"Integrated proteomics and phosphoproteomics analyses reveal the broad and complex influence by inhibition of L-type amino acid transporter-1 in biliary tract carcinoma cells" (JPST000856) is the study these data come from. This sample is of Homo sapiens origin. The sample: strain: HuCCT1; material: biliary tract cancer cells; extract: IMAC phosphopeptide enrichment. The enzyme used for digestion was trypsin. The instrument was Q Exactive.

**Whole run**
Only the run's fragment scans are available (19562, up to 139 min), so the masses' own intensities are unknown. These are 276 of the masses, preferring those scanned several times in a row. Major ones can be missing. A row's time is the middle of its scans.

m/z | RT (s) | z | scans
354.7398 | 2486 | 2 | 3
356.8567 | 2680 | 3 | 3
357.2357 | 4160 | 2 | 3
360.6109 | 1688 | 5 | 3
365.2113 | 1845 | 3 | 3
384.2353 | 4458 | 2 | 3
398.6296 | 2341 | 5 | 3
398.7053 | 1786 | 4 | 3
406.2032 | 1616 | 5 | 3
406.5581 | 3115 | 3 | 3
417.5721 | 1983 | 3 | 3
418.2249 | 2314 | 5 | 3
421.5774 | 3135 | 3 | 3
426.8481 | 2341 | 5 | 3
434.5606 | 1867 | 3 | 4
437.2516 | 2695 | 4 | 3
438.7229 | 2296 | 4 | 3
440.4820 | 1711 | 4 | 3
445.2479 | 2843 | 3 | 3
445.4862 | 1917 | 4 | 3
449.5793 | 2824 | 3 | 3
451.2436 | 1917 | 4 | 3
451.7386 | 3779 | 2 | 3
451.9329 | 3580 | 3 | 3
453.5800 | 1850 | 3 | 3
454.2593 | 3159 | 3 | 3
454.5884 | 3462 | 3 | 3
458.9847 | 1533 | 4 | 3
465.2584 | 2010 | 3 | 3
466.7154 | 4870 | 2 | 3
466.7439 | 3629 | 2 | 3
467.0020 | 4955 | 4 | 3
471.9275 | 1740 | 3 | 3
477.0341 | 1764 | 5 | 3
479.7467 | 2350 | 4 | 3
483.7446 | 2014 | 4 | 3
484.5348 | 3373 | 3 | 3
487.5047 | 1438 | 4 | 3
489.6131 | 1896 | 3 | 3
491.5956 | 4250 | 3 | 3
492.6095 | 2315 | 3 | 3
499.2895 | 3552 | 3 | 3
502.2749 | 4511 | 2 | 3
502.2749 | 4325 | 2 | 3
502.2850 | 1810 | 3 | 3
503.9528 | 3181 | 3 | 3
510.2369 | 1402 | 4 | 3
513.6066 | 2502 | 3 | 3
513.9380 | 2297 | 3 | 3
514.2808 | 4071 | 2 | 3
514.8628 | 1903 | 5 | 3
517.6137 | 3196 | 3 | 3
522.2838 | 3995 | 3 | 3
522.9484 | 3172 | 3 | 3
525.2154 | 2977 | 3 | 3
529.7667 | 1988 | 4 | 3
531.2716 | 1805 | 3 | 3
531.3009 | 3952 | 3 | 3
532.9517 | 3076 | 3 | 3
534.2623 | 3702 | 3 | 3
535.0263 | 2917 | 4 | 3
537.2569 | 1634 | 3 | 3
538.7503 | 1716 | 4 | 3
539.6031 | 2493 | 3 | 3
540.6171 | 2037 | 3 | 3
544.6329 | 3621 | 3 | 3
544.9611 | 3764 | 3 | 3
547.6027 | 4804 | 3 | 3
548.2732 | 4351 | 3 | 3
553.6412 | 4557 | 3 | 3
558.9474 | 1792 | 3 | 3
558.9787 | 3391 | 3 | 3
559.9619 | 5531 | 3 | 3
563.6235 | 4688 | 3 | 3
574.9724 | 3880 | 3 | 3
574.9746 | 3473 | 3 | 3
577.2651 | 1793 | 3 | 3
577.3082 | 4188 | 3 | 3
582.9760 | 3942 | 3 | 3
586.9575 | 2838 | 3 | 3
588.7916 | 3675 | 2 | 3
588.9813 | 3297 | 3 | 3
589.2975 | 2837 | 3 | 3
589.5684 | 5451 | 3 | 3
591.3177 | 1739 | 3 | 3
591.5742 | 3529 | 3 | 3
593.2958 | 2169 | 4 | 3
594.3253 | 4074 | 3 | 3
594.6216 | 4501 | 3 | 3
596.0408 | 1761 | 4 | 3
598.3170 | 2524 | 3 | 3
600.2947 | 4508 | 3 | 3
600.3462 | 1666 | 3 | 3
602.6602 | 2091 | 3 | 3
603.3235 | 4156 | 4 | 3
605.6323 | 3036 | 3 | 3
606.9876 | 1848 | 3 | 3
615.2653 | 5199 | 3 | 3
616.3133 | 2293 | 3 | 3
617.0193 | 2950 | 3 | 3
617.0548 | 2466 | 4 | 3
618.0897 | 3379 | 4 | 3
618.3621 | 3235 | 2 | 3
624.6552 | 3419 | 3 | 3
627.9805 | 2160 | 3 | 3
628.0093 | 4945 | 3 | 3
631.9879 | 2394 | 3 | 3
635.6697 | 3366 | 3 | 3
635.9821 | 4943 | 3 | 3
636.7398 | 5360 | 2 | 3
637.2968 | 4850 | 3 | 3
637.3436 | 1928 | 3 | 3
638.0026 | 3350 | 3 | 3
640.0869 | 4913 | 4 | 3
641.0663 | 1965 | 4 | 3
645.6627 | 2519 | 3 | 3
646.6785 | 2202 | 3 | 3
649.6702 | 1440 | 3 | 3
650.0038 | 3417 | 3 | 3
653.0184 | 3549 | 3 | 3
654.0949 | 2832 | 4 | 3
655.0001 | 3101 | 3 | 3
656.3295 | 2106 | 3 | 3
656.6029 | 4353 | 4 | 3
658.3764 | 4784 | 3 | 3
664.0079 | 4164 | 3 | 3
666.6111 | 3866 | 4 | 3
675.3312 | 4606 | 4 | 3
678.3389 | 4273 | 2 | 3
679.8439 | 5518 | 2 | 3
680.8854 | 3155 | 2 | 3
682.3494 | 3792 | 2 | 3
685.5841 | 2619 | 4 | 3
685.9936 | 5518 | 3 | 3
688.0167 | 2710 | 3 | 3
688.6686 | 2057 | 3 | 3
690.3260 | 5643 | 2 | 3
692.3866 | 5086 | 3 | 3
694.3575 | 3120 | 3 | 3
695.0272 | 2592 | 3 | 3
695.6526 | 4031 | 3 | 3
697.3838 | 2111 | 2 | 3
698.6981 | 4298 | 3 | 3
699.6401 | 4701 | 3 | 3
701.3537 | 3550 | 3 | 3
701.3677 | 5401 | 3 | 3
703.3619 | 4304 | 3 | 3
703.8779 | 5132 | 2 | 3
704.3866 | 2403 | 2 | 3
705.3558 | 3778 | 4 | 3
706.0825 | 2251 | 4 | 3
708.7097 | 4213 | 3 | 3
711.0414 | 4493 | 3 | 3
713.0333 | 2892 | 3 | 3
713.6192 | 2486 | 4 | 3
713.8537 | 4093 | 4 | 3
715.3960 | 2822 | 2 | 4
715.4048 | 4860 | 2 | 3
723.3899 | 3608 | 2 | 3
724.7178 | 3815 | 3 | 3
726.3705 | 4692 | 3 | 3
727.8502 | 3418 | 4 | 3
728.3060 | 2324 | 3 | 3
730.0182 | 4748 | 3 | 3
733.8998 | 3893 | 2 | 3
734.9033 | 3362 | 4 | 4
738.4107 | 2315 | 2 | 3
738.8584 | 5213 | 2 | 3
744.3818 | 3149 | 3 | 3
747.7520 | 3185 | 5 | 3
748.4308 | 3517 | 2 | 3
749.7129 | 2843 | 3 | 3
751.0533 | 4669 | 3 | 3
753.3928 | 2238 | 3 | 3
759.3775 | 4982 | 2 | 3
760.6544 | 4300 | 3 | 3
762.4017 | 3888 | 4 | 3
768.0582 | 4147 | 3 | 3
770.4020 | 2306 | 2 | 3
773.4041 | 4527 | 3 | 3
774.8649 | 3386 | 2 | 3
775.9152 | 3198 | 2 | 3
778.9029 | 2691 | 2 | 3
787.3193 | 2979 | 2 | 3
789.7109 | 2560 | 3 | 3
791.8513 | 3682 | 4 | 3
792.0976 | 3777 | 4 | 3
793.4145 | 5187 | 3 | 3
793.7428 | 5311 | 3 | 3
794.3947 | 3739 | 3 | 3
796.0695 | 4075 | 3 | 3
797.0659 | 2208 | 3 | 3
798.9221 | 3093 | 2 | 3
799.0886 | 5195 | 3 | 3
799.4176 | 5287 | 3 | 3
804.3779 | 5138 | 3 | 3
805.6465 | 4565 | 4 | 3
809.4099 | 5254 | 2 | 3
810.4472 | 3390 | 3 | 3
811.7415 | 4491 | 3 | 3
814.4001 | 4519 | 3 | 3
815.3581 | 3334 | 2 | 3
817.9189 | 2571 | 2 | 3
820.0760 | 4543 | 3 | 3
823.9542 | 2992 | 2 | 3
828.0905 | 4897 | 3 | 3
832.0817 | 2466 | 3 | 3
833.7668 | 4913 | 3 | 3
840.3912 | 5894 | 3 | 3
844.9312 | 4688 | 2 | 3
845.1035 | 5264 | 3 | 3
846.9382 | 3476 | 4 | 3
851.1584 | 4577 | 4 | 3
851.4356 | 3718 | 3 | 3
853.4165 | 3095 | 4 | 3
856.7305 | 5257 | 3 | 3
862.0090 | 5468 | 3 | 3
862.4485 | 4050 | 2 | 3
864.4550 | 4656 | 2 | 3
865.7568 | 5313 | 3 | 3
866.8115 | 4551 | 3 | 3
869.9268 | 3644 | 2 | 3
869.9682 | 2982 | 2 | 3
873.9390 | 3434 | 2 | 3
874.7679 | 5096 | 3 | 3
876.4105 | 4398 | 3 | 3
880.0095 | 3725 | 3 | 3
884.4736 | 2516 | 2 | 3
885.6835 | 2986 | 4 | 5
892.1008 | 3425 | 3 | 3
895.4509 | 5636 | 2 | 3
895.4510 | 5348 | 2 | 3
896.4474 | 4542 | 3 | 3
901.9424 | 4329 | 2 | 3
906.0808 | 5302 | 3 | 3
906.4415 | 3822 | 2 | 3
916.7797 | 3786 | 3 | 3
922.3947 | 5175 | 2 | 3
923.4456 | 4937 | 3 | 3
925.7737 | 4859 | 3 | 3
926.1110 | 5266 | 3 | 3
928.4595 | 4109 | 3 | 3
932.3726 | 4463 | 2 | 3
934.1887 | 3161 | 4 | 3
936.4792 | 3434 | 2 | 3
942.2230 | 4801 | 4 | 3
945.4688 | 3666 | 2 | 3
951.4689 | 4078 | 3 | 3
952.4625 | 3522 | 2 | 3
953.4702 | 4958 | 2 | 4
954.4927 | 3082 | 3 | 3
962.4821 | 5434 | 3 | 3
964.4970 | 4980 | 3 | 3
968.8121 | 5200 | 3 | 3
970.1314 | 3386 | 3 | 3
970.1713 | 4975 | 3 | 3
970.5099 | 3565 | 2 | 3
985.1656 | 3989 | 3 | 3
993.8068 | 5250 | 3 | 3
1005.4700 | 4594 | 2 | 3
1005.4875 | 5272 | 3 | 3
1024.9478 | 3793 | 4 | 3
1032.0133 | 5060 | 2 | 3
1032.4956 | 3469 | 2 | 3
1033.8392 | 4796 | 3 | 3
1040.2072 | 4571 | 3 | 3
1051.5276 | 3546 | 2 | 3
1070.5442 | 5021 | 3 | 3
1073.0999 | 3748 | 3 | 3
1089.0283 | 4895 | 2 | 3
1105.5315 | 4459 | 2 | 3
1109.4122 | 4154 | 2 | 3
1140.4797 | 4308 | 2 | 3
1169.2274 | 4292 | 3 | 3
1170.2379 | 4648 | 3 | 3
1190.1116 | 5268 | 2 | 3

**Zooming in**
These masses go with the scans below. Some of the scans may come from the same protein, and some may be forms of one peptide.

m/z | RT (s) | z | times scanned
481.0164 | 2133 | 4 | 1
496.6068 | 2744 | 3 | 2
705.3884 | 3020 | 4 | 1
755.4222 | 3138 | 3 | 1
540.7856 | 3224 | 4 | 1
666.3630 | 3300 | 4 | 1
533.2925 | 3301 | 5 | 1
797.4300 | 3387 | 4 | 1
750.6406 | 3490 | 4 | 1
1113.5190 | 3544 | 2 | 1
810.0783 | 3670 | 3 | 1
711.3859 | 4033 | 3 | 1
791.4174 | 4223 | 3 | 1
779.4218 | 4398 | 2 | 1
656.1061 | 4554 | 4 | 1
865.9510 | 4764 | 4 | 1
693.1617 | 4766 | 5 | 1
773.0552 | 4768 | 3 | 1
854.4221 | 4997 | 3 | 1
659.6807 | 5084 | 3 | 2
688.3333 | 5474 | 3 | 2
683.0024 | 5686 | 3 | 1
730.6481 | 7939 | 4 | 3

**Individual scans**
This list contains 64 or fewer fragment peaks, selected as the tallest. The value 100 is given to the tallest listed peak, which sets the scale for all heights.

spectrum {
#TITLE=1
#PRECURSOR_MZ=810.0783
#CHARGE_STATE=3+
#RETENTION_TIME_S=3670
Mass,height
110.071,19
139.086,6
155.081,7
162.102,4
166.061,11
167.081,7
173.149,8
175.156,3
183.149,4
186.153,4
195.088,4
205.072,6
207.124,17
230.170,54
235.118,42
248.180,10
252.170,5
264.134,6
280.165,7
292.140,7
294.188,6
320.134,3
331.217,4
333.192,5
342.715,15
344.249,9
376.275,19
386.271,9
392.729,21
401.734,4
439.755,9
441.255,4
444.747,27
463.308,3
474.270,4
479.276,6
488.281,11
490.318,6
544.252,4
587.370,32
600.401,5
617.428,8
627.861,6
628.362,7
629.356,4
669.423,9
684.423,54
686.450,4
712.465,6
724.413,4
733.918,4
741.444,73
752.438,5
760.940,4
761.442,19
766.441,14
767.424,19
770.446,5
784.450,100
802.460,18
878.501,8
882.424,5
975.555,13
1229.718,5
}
Candidate: (+229.16)-RTLS(+79.97)DPPS(+79.97)PLPHGPPNK(+229.16)
ID confidence: very likely, 95%
Source protein: Arf-GAP with SH3 domain, ANK repeat and PH domain-containing protein 1 (ASAP1, Q9ULH1)
Peak labels: 110.071 H immonium, 155.081 internal-GP, 195.088 internal-HG, 207.124 internal-PH-CO, 230.170 cleaved tag, 235.118 internal-PH, 292.140 internal-PHG, 294.188 y3 2+, 342.715 y4 2+, 376.275 y1, 386.271 b1, 392.729 b5-H3PO4 2+, 439.755 y6 2+, 441.255 b6-H3PO4 2+, 488.281 y7 2+, 490.318 y2, 587.370 y3, 600.401 b3, 627.861 y10-H3PO4 2+, 628.362 y10-H3PO4 2+ isotope, 669.423 b4-H3PO4, 684.423 y4, 724.413 y5-NH3, 741.444 y5, 784.450 b5-H3PO4, 878.501 y6, 882.424 b5, 975.555 y7

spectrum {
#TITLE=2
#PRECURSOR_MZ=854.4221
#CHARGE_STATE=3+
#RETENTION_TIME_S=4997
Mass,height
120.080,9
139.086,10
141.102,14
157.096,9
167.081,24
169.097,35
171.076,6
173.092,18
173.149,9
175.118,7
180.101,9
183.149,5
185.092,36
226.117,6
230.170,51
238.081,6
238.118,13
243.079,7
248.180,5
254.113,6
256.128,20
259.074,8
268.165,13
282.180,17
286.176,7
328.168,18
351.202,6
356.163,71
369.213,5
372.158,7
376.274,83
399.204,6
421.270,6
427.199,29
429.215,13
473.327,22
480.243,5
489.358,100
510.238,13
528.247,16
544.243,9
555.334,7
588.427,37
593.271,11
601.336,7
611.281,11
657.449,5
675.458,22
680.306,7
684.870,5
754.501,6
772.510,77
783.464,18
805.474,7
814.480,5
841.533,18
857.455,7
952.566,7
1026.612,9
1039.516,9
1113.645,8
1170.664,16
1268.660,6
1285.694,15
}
Candidate: none found

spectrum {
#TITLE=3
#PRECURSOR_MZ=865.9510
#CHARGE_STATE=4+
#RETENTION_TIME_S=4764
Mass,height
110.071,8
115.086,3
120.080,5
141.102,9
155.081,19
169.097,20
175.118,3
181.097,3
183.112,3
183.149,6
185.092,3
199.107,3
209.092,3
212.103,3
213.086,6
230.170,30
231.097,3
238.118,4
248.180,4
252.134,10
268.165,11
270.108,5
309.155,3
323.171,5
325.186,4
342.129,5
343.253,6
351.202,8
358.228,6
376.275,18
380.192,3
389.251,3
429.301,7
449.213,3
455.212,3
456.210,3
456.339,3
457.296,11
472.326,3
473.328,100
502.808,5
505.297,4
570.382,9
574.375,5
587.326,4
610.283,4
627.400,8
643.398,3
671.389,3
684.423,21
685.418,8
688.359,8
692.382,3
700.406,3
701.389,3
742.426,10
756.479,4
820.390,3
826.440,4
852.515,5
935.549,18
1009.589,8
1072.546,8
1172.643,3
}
Candidate: (+229.16)-AGVLGGPAT(+79.97)PASGPGPASAEPAVTEPGLGPDPK(+229.16)
ID confidence: likely, 75%
Next best: (+229.16)-AGVLGGPATPAS(+79.97)GPGPASAEPAVTEPGLGPDPK(+229.16) - long shot, 10%
Positional isomers that this scan does not fully resolve.
Source protein: DNA methyltransferase 1-associated protein 1 (DMAP1, Q9NPF5)
Peak labels (top candidate): 141.102 internal-PA-CO, 155.081 internal-GP, 169.097 internal-PA, 185.092 internal-PD-CO, 212.103 internal-GGP, 213.086 internal-PD, 230.170 cleaved tag, 231.097 internal-TE, 252.134 internal-PGP, 268.165 internal-PAV, 270.108 internal-GPD, 309.155 internal-GPGP, 323.171 internal-PGPA, 325.186 internal-LGGP, 358.228 b2, 376.275 y1, 429.301 a3, 456.210 internal-PASAE, 457.296 b3, 473.328 y2, 505.297 y8 2+, 570.382 b4, 627.400 b5, 684.423 b6, 742.426 y5, 852.515 b8, 935.549 b9-H3PO4, 1009.589 y8

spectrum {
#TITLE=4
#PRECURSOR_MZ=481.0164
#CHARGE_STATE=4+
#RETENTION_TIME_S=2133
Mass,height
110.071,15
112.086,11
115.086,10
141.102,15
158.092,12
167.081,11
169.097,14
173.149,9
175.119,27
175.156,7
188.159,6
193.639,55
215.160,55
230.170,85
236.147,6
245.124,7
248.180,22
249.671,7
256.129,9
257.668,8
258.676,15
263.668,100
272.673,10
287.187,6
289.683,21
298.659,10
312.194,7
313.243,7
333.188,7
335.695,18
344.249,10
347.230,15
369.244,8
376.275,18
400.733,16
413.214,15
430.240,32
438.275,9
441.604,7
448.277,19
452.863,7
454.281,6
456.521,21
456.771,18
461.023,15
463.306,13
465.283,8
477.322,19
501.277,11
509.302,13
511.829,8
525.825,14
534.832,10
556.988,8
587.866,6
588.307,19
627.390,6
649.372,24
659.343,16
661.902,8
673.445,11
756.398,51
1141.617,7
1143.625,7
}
Candidate: (+229.16)-RAS(+79.97)PSK(+229.16)PASAPASR
ID confidence: near certain, 99%
Source protein: Microtubule-associated protein 4 (MAP4, P27816)
Peak labels: 112.086 R-NH3 immonium, 158.092 y1-NH3, 175.119 y1, 193.639 b1 2+, 230.170 cleaved tag, 245.124 y2-NH3, 256.129 internal-PAS, 263.668 b3-H3PO4 2+, 312.194 b4-H3PO4 2+, 333.188 y3, 413.214 y4-NH3, 430.240 y4, 456.521 p-H3PO4 4+, 456.771 p-H3PO4 4+ isotope, 501.277 y5, 588.307 y6, 649.372 y11 2+, 659.343 y7, 661.902 b9-H3PO4 2+, 756.398 y8

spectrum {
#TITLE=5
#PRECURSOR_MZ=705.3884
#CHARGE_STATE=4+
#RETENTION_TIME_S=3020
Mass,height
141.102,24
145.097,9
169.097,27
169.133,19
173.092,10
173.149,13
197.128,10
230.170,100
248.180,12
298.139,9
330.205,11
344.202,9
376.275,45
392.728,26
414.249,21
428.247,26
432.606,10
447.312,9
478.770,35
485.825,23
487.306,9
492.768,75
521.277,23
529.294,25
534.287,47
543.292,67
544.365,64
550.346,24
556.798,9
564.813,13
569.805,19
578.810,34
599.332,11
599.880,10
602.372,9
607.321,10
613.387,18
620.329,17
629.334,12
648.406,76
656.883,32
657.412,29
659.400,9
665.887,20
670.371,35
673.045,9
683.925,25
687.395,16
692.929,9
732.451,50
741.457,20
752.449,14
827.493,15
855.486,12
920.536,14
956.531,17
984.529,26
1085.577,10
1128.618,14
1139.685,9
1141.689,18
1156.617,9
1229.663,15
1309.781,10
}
Candidate: (+229.16)-M(+15.99)SETAPAETATPAPVEK(+229.16)SPAK(+229.16) isolated at M+2
ID confidence: very likely, 90%
Source protein: Histone H1.5 (H1-5, P16401)
Peak labels: 230.170 cleaved tag, 298.139 internal-PAE, 376.275 y1, 447.312 y2, 485.825 y5-H2O 2+, 544.365 y3, 550.346 y6-H2O 2+, 599.880 y7-H2O 2+, 613.387 y4-H2O, 648.406 y8-H2O 2+, 657.412 y8 2+, 683.925 y9-H2O 2+, 692.929 y9 2+, 732.451 y10-H2O 2+, 741.457 y10 2+, 827.493 y12 2+

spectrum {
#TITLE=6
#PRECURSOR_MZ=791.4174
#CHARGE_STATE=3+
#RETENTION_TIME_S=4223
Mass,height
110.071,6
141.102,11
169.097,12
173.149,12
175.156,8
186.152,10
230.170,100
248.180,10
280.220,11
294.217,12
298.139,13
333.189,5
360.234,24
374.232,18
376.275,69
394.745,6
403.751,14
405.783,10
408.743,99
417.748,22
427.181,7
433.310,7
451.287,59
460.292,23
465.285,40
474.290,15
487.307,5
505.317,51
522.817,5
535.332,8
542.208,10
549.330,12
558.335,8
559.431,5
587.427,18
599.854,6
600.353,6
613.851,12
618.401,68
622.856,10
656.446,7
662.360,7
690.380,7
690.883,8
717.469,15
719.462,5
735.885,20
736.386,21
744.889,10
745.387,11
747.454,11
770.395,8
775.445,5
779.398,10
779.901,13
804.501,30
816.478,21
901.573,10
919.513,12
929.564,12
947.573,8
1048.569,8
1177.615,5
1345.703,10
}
Candidate: (+229.16)-K(+229.16)C(+57.02)S(+79.97)LPAEEDSVLEK(+229.16)
ID confidence: near certain, 99%
Source protein: Microtubule-associated protein 4 (MAP4, P27816)
Peak labels: 141.102 internal-PA-CO, 169.097 internal-PA, 230.170 cleaved tag, 294.217 b1 2+, 298.139 internal-PAE, 374.232 b2 2+, 376.275 y1, 408.743 b3-H3PO4 2+, 427.181 internal-PAEE, 465.285 b4-H3PO4 2+, 487.307 y2-H2O, 505.317 y2, 542.208 internal-PAEED, 549.330 b6-H3PO4 2+, 559.431 a1, 587.427 b1, 613.851 b7-H3PO4 2+, 618.401 y3, 717.469 y4, 719.462 a2, 735.885 b9-H3PO4 2+, 736.386 b9-H3PO4 2+ isotope, 747.454 b2, 779.398 b10-H3PO4 2+, 779.901 b10-H3PO4 2+ isotope, 804.501 y5, 816.478 b3-H3PO4, 929.564 b4-H3PO4, 1048.569 y7, 1177.615 y8, 1345.703 y10

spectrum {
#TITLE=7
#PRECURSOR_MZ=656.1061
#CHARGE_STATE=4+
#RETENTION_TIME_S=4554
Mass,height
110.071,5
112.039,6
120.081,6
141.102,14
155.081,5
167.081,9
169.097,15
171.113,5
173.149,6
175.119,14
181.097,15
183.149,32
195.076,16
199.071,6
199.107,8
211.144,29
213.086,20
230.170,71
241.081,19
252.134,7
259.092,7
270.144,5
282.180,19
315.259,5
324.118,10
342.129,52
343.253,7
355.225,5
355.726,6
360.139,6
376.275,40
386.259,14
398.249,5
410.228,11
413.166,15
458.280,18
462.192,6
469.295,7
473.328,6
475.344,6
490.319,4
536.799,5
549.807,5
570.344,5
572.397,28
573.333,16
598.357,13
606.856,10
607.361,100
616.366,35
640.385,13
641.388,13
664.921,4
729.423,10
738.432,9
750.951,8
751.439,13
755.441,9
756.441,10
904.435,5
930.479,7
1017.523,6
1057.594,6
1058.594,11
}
Candidate: no reliable match

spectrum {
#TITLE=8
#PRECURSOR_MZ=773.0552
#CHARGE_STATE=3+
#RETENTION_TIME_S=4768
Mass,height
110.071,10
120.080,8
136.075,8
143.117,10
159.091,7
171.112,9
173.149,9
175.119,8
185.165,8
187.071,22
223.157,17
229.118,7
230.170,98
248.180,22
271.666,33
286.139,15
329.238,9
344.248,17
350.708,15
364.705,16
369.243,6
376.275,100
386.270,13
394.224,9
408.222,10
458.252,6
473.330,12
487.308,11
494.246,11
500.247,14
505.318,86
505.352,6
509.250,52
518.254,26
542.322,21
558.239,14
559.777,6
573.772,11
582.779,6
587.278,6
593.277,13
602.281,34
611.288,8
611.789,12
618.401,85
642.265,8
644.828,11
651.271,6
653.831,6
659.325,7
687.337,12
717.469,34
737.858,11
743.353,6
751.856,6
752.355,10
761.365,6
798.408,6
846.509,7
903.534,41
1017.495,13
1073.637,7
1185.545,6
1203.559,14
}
Candidate: (+229.16)-RSS(+79.97)WSSDEGIGEVLEK(+229.16)
ID confidence: likely, 70%
Next best: (+229.16)-RS(+79.97)SWSSDEGIGEVLEK(+229.16) - long shot, 25%
Positional isomers that this scan does not fully resolve.
Source protein: Transmembrane protein 94 (TMEM94, Q12767)
Peak labels (top candidate): 143.117 internal-GI-CO, 159.091 W immonium, 171.112 internal-GI, 187.071 internal-EG, 229.118 internal-EV, 230.170 cleaved tag, 271.666 b3-H3PO4 2+, 286.139 internal-GEV, 364.705 b4-H3PO4 2+, 376.275 y1, 386.270 b1, 408.222 b5-H3PO4 2+, 487.308 y2-H2O, 505.318 y2, 509.250 b7-H3PO4 2+, 542.322 b3-H3PO4, 558.239 b7 2+, 573.772 b8-H3PO4 2+, 602.281 b9-H3PO4 2+, 618.401 y3, 642.265 b9-H2O 2+, 651.271 b9 2+, 687.337 b11-H3PO4 2+, 717.469 y4, 751.856 b12-H3PO4 2+, 752.355 b12-H3PO4 2+ isotope, 846.509 y5, 903.534 y6, 1017.495 b7-H3PO4, 1073.637 y8, 1203.559 b9-H3PO4

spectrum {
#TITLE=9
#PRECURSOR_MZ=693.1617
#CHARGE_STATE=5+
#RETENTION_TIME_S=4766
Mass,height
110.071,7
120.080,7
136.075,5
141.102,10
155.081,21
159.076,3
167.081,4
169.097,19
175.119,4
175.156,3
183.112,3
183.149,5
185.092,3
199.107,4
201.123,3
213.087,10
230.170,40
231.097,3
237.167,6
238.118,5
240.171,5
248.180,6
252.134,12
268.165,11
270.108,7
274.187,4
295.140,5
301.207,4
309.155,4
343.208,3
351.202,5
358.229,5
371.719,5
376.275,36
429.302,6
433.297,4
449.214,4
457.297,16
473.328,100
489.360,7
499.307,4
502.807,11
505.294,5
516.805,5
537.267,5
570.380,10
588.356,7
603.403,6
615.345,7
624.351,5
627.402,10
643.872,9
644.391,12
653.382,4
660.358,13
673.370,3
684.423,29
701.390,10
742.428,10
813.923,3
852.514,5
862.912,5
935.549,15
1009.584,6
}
Candidate: (+229.16)-AGVLGGPAT(+79.97)PASGPGPASAEPAVTEPGLGPDPK(+229.16) isolated at M+1
ID confidence: very likely, 85%
Source protein: DNA methyltransferase 1-associated protein 1 (DMAP1, Q9NPF5)
Peak labels: 141.102 internal-PA-CO, 155.081 internal-GP, 159.076 internal-AS, 169.097 internal-PA, 183.112 internal-VT-H2O, 185.092 internal-PD-CO, 201.123 internal-VT, 213.087 internal-PD, 230.170 cleaved tag, 231.097 internal-TE, 237.167 y2 2+, 252.134 internal-PGP, 268.165 internal-PAV, 270.108 internal-GPD, 301.207 b1, 309.155 internal-GPGP, 343.208 y4 2+, 358.229 b2, 371.719 y5 2+, 376.275 y1, 429.302 a3, 457.297 b3, 473.328 y2, 505.294 y8 2+, 537.267 internal-PGLGPD, 570.380 b4, 588.356 y3, 627.402 b5, 673.370 p-H3PO4 5+, 684.423 b6, 742.428 y5, 852.514 b8, 935.549 b9-H3PO4, 1009.584 y8

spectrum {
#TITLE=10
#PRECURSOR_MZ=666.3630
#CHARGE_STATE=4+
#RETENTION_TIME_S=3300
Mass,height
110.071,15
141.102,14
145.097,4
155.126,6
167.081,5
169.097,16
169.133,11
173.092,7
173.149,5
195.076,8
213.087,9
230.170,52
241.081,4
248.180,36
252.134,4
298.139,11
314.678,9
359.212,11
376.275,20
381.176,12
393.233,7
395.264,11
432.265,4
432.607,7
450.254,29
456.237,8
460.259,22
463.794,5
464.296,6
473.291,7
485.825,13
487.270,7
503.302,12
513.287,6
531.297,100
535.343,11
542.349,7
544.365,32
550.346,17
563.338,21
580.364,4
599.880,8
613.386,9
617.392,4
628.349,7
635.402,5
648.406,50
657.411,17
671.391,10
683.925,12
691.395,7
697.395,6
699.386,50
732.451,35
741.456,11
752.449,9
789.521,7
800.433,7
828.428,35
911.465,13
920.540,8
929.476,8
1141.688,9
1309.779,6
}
Candidate: (+229.16)-ETAPAETATPAPVEK(+229.16)S(+79.97)PAK(+229.16)
ID confidence: near certain, 99%
Source protein: Histone H1.5 (H1-5, P16401)
Peak labels: 141.102 internal-AP-CO, 145.097 internal-TA-CO, 169.097 internal-AP, 173.092 internal-TA, 230.170 cleaved tag, 298.139 internal-PAE, 359.212 b1, 376.275 y1, 432.265 a2, 460.259 b2, 485.825 y5-H3PO4 2+, 503.302 a3, 513.287 b3-H2O, 531.297 b3, 544.365 y3, 550.346 y6-H3PO4 2+, 599.880 y7-H3PO4 2+, 613.386 y4-H3PO4, 628.349 b4, 648.406 y8-H3PO4 2+, 671.391 a5, 683.925 y9-H3PO4 2+, 697.395 y8 2+, 699.386 b5, 732.451 y10-H3PO4 2+, 800.433 a6, 828.428 b6, 911.465 b7-H2O, 929.476 b7

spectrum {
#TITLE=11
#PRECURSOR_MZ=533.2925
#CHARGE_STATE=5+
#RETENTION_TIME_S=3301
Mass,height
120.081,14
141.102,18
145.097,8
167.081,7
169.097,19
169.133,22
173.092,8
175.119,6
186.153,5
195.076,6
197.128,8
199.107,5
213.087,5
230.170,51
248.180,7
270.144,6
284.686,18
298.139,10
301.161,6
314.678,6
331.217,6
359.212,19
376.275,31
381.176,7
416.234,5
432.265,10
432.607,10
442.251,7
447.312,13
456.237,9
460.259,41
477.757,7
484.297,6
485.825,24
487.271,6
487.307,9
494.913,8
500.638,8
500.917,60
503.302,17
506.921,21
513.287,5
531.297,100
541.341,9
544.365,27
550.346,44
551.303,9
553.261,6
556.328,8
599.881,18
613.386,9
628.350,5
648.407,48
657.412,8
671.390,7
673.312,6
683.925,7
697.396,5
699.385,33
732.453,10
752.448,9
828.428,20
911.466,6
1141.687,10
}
The same neutral mass as scan 10, at another charge and at about the same time. The peaks in common include scan 10's b2, b3, b4, b5, b6, y1, y3 and y8 2+.
Candidate: (+229.16)-ETAPAETATPAPVEK(+229.16)S(+79.97)PAK(+229.16)
ID confidence: near certain, 99%
Source protein: Histone H1.5 (H1-5, P16401)
Peak labels: 141.102 internal-AP-CO, 145.097 internal-TA-CO, 169.097 internal-AP, 169.133 internal-PV-CO, 173.092 internal-TA, 197.128 internal-PV, 199.107 internal-TP, 230.170 cleaved tag, 270.144 internal-TAP, 298.139 internal-PAE, 331.217 a1, 359.212 b1, 376.275 y1, 432.265 a2, 442.251 b2-H2O, 447.312 y2, 460.259 b2, 485.825 y5-H3PO4 2+, 487.307 internal-EK(+229.16), 503.302 a3, 513.287 b3-H2O, 531.297 b3, 544.365 y3, 550.346 y6-H3PO4 2+, 599.881 y7-H3PO4 2+, 613.386 y4-H3PO4, 628.350 b4, 648.407 y8-H3PO4 2+, 671.390 a5, 683.925 y9-H3PO4 2+, 697.396 y8 2+, 699.385 b5, 732.453 y10-H3PO4 2+, 828.428 b6, 911.466 b7-H2O

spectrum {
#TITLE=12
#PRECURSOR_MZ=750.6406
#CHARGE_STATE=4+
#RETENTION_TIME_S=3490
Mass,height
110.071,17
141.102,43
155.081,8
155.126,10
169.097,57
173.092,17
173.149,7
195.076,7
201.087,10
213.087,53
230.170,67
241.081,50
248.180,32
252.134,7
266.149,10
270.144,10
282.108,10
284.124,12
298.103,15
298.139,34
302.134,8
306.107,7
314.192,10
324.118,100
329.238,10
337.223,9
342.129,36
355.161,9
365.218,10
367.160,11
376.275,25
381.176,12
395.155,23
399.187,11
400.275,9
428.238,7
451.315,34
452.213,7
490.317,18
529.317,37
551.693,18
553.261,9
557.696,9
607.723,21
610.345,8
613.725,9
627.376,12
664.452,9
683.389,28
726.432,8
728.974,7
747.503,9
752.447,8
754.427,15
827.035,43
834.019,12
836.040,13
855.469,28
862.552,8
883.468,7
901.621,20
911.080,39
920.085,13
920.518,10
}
Candidate: (+42.01)-SETAPAETAT(+79.97)PAPVEK(+229.16)S(+79.97)PAK(+229.16)K(+229.16)
ID confidence: toss-up, 50%
Next best: (+42.01)-S(+79.97)ETAPAETATPAPVEK(+229.16)S(+79.97)PAK(+229.16)K(+229.16) - long shot, 15%; (+42.01)-SETAPAET(+79.97)ATPAPVEK(+229.16)S(+79.97)PAK(+229.16)K(+229.16) - long shot, 10%; (+42.01)-SET(+79.97)APAETATPAPVEK(+229.16)S(+79.97)PAK(+229.16)K(+229.16) - long shot, 10%
Positional isomers that this scan does not fully resolve.
Source protein: Histone H1.5 (H1-5, P16401)
Peak labels (top candidate): 230.170 cleaved tag, 241.081 b2-H2O, 252.134 internal-TAP-H2O, 266.149 internal-PAP, 270.144 internal-TAP, 284.124 internal-ETA-H2O, 298.139 internal-PAE, 302.134 internal-ETA, 342.129 b3-H2O, 365.218 internal-PAPV, 376.275 y1, 399.187 internal-ETAP, 451.315 y4 2+, 664.452 y6-H3PO4 2+, 728.974 y7-H3PO4 2+, 827.035 y9-H3PO4 2+, 862.552 y10-H3PO4 2+, 901.621 y4, 911.080 y11-H3PO4 2+

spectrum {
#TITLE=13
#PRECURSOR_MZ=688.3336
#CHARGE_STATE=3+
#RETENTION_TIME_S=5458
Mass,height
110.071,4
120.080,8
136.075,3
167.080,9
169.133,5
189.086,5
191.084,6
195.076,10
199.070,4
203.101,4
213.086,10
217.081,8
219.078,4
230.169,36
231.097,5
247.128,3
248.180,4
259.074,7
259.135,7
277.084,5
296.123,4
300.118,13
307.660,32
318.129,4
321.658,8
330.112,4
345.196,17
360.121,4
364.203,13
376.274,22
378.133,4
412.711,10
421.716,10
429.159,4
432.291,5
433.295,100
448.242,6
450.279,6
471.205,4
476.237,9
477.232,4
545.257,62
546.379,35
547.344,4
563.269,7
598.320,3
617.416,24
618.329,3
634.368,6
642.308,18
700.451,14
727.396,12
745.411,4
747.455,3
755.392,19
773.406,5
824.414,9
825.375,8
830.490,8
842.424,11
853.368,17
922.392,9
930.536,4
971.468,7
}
Candidate: (+229.16)-DMS(+79.97)PLSETEM(+15.99)ALGK(+229.16)
ID confidence: near certain, 99%
Source protein: Microtubule-associated protein 4 (MAP4, P27816)
Peak labels: 189.086 internal-SE-CO, 191.084 internal-M(+15.99)A-CO, 199.070 internal-SE-H2O, 203.101 internal-ET-CO, 213.086 internal-ET-H2O, 217.081 internal-SE, 219.078 internal-M(+15.99)A, 230.169 cleaved tag, 231.097 internal-ET, 259.074 internal-EM(+15.99)-H2O, 277.084 internal-EM(+15.99), 300.118 internal-SET-H2O, 318.129 internal-SET, 345.196 b1, 360.121 internal-TEM(+15.99)-H2O, 376.274 y1, 378.133 internal-TEM(+15.99), 433.295 y2, 448.242 a2, 476.237 b2, 545.257 b3-H3PO4, 546.379 y3, 617.416 y4, 642.308 b4-H3PO4, 700.451 y5-CH4SO, 755.392 b5-H3PO4, 825.375 a5, 842.424 b6-H3PO4, 853.368 b5, 922.392 b6-H2O, 930.536 y7-CH4SO, 971.468 b7-H3PO4

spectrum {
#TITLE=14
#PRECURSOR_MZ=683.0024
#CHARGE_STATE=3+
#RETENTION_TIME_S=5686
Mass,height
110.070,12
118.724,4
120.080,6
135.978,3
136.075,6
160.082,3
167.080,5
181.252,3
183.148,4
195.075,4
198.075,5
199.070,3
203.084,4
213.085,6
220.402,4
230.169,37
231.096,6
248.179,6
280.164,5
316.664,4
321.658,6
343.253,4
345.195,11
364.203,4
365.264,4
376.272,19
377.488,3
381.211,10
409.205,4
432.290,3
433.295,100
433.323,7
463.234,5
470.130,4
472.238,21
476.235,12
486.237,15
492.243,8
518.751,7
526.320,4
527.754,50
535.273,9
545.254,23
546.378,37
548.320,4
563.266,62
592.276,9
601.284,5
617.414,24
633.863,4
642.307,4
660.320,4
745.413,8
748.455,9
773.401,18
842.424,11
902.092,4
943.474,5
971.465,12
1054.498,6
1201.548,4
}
Relative to scan 13, this peptide measures about 15.99 Da lighter. Shared peaks include scan 13's b1, b2, y1, y2, y3 and y4.
Candidate: (+229.16)-DMSPLS(+79.97)ETEMALGK(+229.16)
ID confidence: very likely, 95%
Source protein: Microtubule-associated protein 4 (MAP4, P27816)
Peak labels: 203.084 internal-MA, 213.085 internal-ET-H2O, 230.169 cleaved tag, 231.096 internal-ET, 345.195 b1, 376.272 y1, 433.295 y2, 476.235 b2, 535.273 a3, 545.254 b3-H2O, 546.378 y3, 563.266 b3, 617.414 y4, 642.307 b4-H2O, 660.320 b4, 748.455 y5, 773.401 b5, 842.424 b6-H3PO4, 971.465 b7-H3PO4, 1201.548 b9-H3PO4

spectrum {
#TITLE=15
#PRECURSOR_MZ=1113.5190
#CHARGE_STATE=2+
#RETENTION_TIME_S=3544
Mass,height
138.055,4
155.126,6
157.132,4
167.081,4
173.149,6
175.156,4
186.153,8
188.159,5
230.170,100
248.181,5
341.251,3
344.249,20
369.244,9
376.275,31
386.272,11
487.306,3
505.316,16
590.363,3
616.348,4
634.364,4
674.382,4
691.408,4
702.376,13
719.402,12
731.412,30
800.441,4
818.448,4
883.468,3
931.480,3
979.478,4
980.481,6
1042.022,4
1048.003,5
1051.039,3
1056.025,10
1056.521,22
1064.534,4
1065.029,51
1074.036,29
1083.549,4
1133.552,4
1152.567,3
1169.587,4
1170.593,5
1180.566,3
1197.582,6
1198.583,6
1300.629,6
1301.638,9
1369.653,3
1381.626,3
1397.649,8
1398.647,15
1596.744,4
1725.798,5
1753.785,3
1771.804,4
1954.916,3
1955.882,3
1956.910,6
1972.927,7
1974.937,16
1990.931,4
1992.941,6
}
Candidate: (+229.16)-RFGEYNSNMS(+79.97)PEEK(+229.16)
ID confidence: near certain, 99%
Source protein: Nucleolar protein 14 (NOP14, P78316)
Peak labels: 230.170 cleaved tag, 376.275 y1, 386.272 b1, 487.306 y2-H2O, 505.316 y2, 590.363 b3, 616.348 y3-H2O, 634.364 y3, 691.408 a4, 702.376 b4-NH3, 719.402 b4, 731.412 y4, 800.441 y5-H3PO4, 931.480 y6-H3PO4, 979.478 b6-NH3, 1064.534 p-H3PO4 2+, 1083.549 b7, 1169.587 a8, 1170.593 a8 isotope, 1180.566 b8-NH3, 1197.582 b8, 1198.583 b8 isotope, 1397.649 b10-H3PO4

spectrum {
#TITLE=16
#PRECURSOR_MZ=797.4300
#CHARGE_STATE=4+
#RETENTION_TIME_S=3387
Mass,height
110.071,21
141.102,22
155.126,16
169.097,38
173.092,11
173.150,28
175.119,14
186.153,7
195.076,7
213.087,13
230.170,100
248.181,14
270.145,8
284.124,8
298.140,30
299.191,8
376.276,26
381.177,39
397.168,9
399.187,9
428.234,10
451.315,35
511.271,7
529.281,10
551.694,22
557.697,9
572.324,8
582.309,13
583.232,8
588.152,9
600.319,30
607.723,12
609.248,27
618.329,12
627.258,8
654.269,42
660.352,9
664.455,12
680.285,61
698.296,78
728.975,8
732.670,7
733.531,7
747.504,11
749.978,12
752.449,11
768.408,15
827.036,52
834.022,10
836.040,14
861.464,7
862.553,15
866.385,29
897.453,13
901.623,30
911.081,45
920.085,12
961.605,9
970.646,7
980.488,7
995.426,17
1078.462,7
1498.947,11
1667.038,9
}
Candidate: (+229.16)-S(+79.97)ETAPAETATPAPVEK(+229.16)S(+79.97)PAK(+229.16)K(+229.16)
ID confidence: near certain, 99%
Source protein: Histone H1.5 (H1-5, P16401)
Peak labels: 141.102 internal-AP-CO, 169.097 internal-AP, 173.092 internal-TA, 230.170 cleaved tag, 270.145 internal-TAP, 298.140 internal-PAE, 376.276 y1, 397.168 b1, 399.187 internal-ETAP, 428.234 b2-H3PO4, 451.315 y4 2+, 529.281 b3-H3PO4, 600.319 b4-H3PO4, 609.248 b3-H2O, 627.258 b3, 664.455 y6-H3PO4 2+, 680.285 b4-H2O, 698.296 b4, 728.975 y7-H3PO4 2+, 733.531 y2, 768.408 b6-H3PO4, 827.036 y9-H3PO4 2+, 862.553 y10-H3PO4 2+, 866.385 b6, 897.453 b7-H3PO4, 901.623 y4, 911.081 y11-H3PO4 2+, 961.605 y12-H3PO4 2+, 970.646 y5-H3PO4, 995.426 b7, 1078.462 b8-H2O

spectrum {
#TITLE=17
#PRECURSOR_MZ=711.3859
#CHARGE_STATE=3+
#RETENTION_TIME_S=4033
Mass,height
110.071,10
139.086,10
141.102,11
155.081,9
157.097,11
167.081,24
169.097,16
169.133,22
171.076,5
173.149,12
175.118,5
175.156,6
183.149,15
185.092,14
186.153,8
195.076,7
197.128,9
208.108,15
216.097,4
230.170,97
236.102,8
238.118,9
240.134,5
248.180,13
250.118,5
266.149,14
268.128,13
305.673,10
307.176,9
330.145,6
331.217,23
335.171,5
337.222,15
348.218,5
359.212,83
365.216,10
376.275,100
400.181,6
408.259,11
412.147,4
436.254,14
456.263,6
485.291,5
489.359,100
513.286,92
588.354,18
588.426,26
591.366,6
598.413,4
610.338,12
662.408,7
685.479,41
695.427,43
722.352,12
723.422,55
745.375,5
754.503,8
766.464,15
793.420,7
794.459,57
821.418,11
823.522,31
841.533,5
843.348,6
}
Candidate: (+229.16)-EPGPIAPSTNSS(+79.97)PVLK(+229.16)
ID confidence: very likely, 85%
Next best: (+229.16)-EPGPIAPSTNS(+79.97)SPVLK(+229.16) - long shot, 5%
Positional isomers that this scan does not fully resolve.
Source protein: Separin (ESPL1, Q14674)
Peak labels (top candidate): 141.102 internal-AP-CO, 155.081 internal-PG, 157.097 internal-PS-CO, 167.081 internal-PS-H2O, 169.097 internal-AP, 169.133 internal-PV-CO, 185.092 internal-PS, 197.128 internal-PV, 216.097 internal-TN, 230.170 cleaved tag, 331.217 a1, 359.212 b1, 365.216 internal-PGPI, 376.275 y1, 400.181 internal-PSTN, 436.254 internal-PGPIA, 456.263 b2, 485.291 a3, 489.359 y2, 513.286 b3, 588.426 y3, 610.338 b4, 685.479 y4, 695.427 a5, 723.422 b5, 754.503 y5-H3PO4, 766.464 a6, 794.459 b6, 841.533 y6-H3PO4

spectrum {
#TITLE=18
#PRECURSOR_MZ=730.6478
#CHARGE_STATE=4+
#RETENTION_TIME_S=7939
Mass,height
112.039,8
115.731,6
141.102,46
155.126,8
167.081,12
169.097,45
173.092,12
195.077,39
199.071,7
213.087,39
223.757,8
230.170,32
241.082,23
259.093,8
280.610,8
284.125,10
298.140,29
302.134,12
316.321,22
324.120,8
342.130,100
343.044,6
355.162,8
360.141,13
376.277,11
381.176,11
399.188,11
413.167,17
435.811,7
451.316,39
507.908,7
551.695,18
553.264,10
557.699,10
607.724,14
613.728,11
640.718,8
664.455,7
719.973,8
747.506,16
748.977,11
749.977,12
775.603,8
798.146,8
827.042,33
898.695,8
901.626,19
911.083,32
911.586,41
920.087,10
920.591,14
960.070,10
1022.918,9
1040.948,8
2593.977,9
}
Relative to scan 16, this peptide measures about 267.13 Da lighter. The peaks in common include that scan's y1, y4 and y4 2+.
Candidate: (+42.01)-SETAPAETATPAPVEK(+229.16)S(+79.97)PAK(+229.16)K(+229.16)
ID confidence: very likely, 90%
Source protein: Histone H1.5 (H1-5, P16401)
Peak labels: 230.170 cleaved tag, 241.082 b2-H2O, 259.093 b2, 284.125 internal-ETA-H2O, 298.140 internal-PAE, 302.134 internal-ETA, 342.130 b3-H2O, 360.141 b3, 376.277 y1, 399.188 internal-ETAP, 413.167 b4-H2O, 451.316 y4 2+, 664.455 y6-H3PO4 2+, 827.042 y9-H3PO4 2+, 901.626 y4, 911.083 y11-H3PO4 2+, 911.586 y11-H3PO4 2+ isotope, 960.070 y11 2+

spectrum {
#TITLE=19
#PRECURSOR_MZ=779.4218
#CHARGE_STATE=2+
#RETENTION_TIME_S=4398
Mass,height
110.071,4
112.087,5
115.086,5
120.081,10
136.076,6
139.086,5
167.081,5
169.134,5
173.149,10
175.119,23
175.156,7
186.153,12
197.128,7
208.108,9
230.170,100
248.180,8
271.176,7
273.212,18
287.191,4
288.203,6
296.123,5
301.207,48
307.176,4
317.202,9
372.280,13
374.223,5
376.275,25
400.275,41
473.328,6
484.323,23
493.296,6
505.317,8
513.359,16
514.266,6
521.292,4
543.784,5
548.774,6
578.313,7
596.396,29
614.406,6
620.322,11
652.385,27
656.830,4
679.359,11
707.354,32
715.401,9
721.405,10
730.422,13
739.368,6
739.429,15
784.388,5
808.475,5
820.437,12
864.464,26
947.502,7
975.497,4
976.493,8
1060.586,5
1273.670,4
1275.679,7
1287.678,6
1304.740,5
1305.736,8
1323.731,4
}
Candidate: (+229.16)-AVIT(+79.97)PDFEK(+229.16)
ID confidence: near certain, 99%
Source protein: Deoxynucleotidyltransferase terminal-interacting protein 2 (DNTTIP2, Q5QJE6)
Peak labels: 120.081 F immonium, 230.170 cleaved tag, 273.212 a1, 301.207 b1, 372.280 a2, 376.275 y1, 400.275 b2, 505.317 y2, 513.359 b3, 596.396 b4-H3PO4, 652.385 y3, 808.475 b6-H3PO4, 864.464 y5, 947.502 y6-H3PO4, 1060.586 y7-H3PO4

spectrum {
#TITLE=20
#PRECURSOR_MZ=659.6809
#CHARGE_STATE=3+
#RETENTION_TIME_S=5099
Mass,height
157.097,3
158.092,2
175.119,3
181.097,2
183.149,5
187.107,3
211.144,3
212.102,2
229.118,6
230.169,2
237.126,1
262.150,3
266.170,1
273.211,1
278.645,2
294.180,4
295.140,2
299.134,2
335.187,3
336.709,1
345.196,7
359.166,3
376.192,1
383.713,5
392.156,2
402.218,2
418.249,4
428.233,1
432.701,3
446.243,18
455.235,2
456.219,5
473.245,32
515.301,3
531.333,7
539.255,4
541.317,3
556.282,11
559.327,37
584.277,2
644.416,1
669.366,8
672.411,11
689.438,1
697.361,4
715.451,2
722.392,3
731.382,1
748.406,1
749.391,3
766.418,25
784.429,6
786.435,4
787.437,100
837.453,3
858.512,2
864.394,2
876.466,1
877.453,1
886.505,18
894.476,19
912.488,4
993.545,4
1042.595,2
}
Candidate: (+229.16)-DTIIDVVGAPLT(+79.97)PNSR
ID confidence: near certain, 99%
Source protein: DNA methyltransferase 1-associated protein 1 (DMAP1, Q9NPF5)
Peak labels: 157.097 internal-VG, 158.092 y1-NH3, 175.119 y1, 183.149 internal-PL-CO, 211.144 internal-PL, 212.102 internal-PN, 229.118 internal-ID, 230.169 cleaved tag, 237.126 y4 2+, 262.150 y2, 278.645 y5-H3PO4 2+, 299.134 internal-PNS, 335.187 y6-H3PO4 2+, 345.196 b1, 359.166 y3-NH3, 376.192 y3, 383.713 y7-H3PO4 2+, 392.156 internal-PLT(+79.97), 418.249 a2, 428.233 b2-H2O, 432.701 y7 2+, 446.243 b2, 455.235 y4-H2O, 456.219 y4-NH3, 473.245 y4, 531.333 a3, 541.317 b3-H2O, 556.282 y5-H3PO4, 559.327 b3, 644.416 a4, 669.366 y6-H3PO4, 672.411 b4, 766.418 y7-H3PO4, 787.437 b5, 837.453 y8-H3PO4, 858.512 a6, 864.394 y7, 886.505 b6, 894.476 y9-H3PO4, 993.545 y10-H3PO4, 1042.595 b8

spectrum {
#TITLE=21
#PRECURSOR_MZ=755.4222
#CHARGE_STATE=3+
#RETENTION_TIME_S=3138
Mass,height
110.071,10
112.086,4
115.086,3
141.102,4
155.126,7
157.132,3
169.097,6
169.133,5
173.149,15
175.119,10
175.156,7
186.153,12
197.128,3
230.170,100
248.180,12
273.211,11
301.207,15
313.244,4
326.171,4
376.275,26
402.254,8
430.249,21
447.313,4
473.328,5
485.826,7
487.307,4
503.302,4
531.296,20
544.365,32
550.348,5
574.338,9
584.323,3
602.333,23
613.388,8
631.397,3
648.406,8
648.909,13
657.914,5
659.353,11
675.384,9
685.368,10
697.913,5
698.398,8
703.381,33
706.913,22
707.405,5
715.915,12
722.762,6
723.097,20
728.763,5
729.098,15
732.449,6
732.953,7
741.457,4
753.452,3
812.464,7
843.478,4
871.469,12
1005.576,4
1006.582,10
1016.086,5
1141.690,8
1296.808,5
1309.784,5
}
Relative to scan 10, the neutral mass is about 398.18 Da lighter. Recurring here: that scan's y1 and y3. Moved by the same mass: that scan's b5 to 301.207 (b1 here), b6 to 430.249 (b2 here), b7 to 531.296 (b3 here).
Candidate: (+229.16)-AETATPAPVEK(+229.16)S(+79.97)PAK(+229.16)
ID confidence: near certain, 99%
Source protein: Histone H1.5 (H1-5, P16401)
Peak labels: 230.170 cleaved tag, 273.211 a1, 301.207 b1, 326.171 internal-PVE, 376.275 y1, 402.254 a2, 430.249 b2, 447.313 y2, 485.826 y5-H3PO4 2+, 503.302 a3, 531.296 b3, 544.365 y3, 550.348 y6-H3PO4 2+, 574.338 a4, 584.323 b4-H2O, 602.333 b4, 613.388 y4-H3PO4, 648.406 y8-H3PO4 2+, 648.909 y8-H3PO4 2+ isotope, 675.384 a5, 685.368 b5-H2O, 703.381 b5, 722.762 p-H3PO4 3+, 732.449 y10-H3PO4 2+, 732.953 y10-H3PO4 2+ isotope, 843.478 a7, 871.469 b7

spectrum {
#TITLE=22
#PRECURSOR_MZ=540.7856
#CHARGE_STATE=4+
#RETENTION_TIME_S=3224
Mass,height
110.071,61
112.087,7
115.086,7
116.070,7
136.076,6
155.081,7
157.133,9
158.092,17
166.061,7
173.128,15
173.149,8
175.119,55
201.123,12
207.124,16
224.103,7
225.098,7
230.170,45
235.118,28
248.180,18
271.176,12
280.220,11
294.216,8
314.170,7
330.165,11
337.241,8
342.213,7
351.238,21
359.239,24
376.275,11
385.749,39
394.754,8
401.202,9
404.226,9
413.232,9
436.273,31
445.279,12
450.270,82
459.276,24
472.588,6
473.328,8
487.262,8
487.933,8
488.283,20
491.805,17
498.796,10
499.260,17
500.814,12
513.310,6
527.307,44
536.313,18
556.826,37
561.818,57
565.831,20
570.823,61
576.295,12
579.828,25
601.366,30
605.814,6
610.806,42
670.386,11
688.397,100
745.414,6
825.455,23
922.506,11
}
Candidate: (+229.16)-K(+229.16)NS(+79.97)EPGSPHSLEALR
ID confidence: near certain, 98%
Source protein: Isoform 2 of Long-chain-fatty-acid--CoA ligase 5 (ACSL5, Q9ULC5-3)
Peak labels: 110.071 H immonium, 112.087 R-NH3 immonium, 155.081 internal-PG, 158.092 y1-NH3, 173.128 internal-SL-CO, 175.119 y1, 201.123 internal-SL, 207.124 internal-PH-CO, 225.098 internal-HS, 230.170 cleaved tag, 235.118 internal-PH, 271.176 y2-NH3, 294.216 b1 2+, 314.170 internal-LEA, 330.165 internal-SLE, 342.213 y3-NH3, 351.238 b2 2+, 359.239 y3, 385.749 b3-H3PO4 2+, 401.202 internal-SLEA, 404.226 y7-H2O 2+, 413.232 y7 2+, 450.270 b4-H3PO4 2+, 488.283 y4, 498.796 b5-H3PO4 2+, 499.260 b4 2+, 527.307 b6-H3PO4 2+, 570.823 b7-H3PO4 2+, 576.295 b6 2+, 601.366 y5, 610.806 b7-H2O 2+, 670.386 y6-H2O, 688.397 y6, 825.455 y7, 922.506 y8

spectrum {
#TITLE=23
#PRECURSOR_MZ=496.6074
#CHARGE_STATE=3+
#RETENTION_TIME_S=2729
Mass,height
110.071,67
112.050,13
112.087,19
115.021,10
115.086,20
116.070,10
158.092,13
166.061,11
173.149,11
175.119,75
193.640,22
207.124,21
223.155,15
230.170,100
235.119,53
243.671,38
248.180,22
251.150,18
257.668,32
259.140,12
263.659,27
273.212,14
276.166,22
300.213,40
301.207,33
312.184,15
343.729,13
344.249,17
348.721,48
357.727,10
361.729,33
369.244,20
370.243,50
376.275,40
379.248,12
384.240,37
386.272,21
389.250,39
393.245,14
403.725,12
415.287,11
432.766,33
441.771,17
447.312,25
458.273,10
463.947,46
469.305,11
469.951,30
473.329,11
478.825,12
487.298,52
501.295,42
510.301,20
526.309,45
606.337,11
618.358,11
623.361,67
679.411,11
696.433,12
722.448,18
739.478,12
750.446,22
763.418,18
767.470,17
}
Candidate: (+229.16)-RQLS(+79.97)APHITR
ID confidence: near certain, 99%
Source protein: Protein FAM83G (FAM83G, A6ND36)
Peak labels: 110.071 H immonium, 112.087 R-NH3 immonium, 158.092 y1-NH3, 175.119 y1, 193.640 b1 2+, 207.124 internal-PH-CO, 223.155 internal-HI-CO, 230.170 cleaved tag, 235.119 internal-PH, 251.150 internal-HI, 257.668 b2 2+, 259.140 y2-NH3, 263.659 y4 2+, 276.166 y2, 312.184 y5 2+, 348.721 b4-H3PO4 2+, 384.240 b5-H3PO4 2+, 386.272 b1, 389.250 y3, 432.766 b6-H3PO4 2+, 463.947 p-H3PO4 3+, 501.295 b7-H3PO4 2+, 526.309 y4, 606.337 y5-NH3, 623.361 y5, 696.433 b4-H3PO4, 763.418 y7-H3PO4, 767.470 b5-H3PO4

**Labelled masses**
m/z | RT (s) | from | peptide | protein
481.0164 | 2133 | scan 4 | (+229.16)-RAS(+79.97)PSK(+229.16)PASAPASR | MAP4
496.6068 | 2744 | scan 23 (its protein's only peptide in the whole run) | (+229.16)-RQLS(+79.97)APHITR | FAM83G (rests on one peptide)
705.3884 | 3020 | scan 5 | (+229.16)-M(+15.99)SETAPAETATPAPVEK(+229.16)SPAK(+229.16) isolated at M+2 | H1-5
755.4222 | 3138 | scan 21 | (+229.16)-AETATPAPVEK(+229.16)S(+79.97)PAK(+229.16) | H1-5
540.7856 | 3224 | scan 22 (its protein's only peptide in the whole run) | (+229.16)-K(+229.16)NS(+79.97)EPGSPHSLEALR | ACSL5 (rests on one peptide)
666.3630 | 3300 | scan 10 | (+229.16)-ETAPAETATPAPVEK(+229.16)S(+79.97)PAK(+229.16) | H1-5
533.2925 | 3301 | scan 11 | (+229.16)-ETAPAETATPAPVEK(+229.16)S(+79.97)PAK(+229.16) | H1-5
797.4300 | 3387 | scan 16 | (+229.16)-S(+79.97)ETAPAETATPAPVEK(+229.16)S(+79.97)PAK(+229.16)K(+229.16) | H1-5
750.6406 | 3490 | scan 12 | (+42.01)-SETAPAETAT(+79.97)PAPVEK(+229.16)S(+79.97)PAK(+229.16)K(+229.16) (site uncertain) | H1-5
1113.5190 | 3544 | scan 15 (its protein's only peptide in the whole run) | (+229.16)-RFGEYNSNMS(+79.97)PEEK(+229.16) | NOP14 (rests on one peptide)
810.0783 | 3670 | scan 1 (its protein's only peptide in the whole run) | (+229.16)-RTLS(+79.97)DPPS(+79.97)PLPHGPPNK(+229.16) | ASAP1 (rests on one peptide)
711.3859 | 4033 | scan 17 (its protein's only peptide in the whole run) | (+229.16)-EPGPIAPSTNSS(+79.97)PVLK(+229.16) (site uncertain) | ESPL1 (rests on one peptide)
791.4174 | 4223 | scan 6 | (+229.16)-K(+229.16)C(+57.02)S(+79.97)LPAEEDSVLEK(+229.16) | MAP4
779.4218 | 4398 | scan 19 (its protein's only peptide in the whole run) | (+229.16)-AVIT(+79.97)PDFEK(+229.16) | DNTTIP2 (rests on one peptide)
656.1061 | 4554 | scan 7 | unknown | -
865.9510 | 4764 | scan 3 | (+229.16)-AGVLGGPAT(+79.97)PASGPGPASAEPAVTEPGLGPDPK(+229.16) (site uncertain) | DMAP1
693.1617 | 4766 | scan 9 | (+229.16)-AGVLGGPAT(+79.97)PASGPGPASAEPAVTEPGLGPDPK(+229.16) isolated at M+1 | DMAP1
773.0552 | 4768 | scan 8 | (+229.16)-RSS(+79.97)WSSDEGIGEVLEK(+229.16) (site uncertain) | TMEM94
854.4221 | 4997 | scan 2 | unknown | -
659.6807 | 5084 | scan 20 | (+229.16)-DTIIDVVGAPLT(+79.97)PNSR | DMAP1
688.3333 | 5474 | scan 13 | (+229.16)-DMS(+79.97)PLSETEM(+15.99)ALGK(+229.16) | MAP4
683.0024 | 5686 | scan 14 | (+229.16)-DMSPLS(+79.97)ETEMALGK(+229.16) | MAP4
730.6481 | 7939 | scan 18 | (+42.01)-SETAPAETATPAPVEK(+229.16)S(+79.97)PAK(+229.16)K(+229.16) | H1-5

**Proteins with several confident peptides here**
- Scans 3, 9 and 20: 2 peptides of DNA methyltransferase 1-associated protein 1 (DMAP1, Q9NPF5). These scans cover residues 401-449 of its 467 residues.
- Scans 4, 6, 13 and 14: 3 peptides of Microtubule-associated protein 4 (MAP4, P27816). These scans cover residues 505-518, 634-647 and 785-798 of its 1152 residues.
- Scans 5, 10, 11, 12, 16, 18 and 21: 4 peptides of Histone H1.5 (H1-5, P16401). These scans cover residues 1-22 of its 226 residues.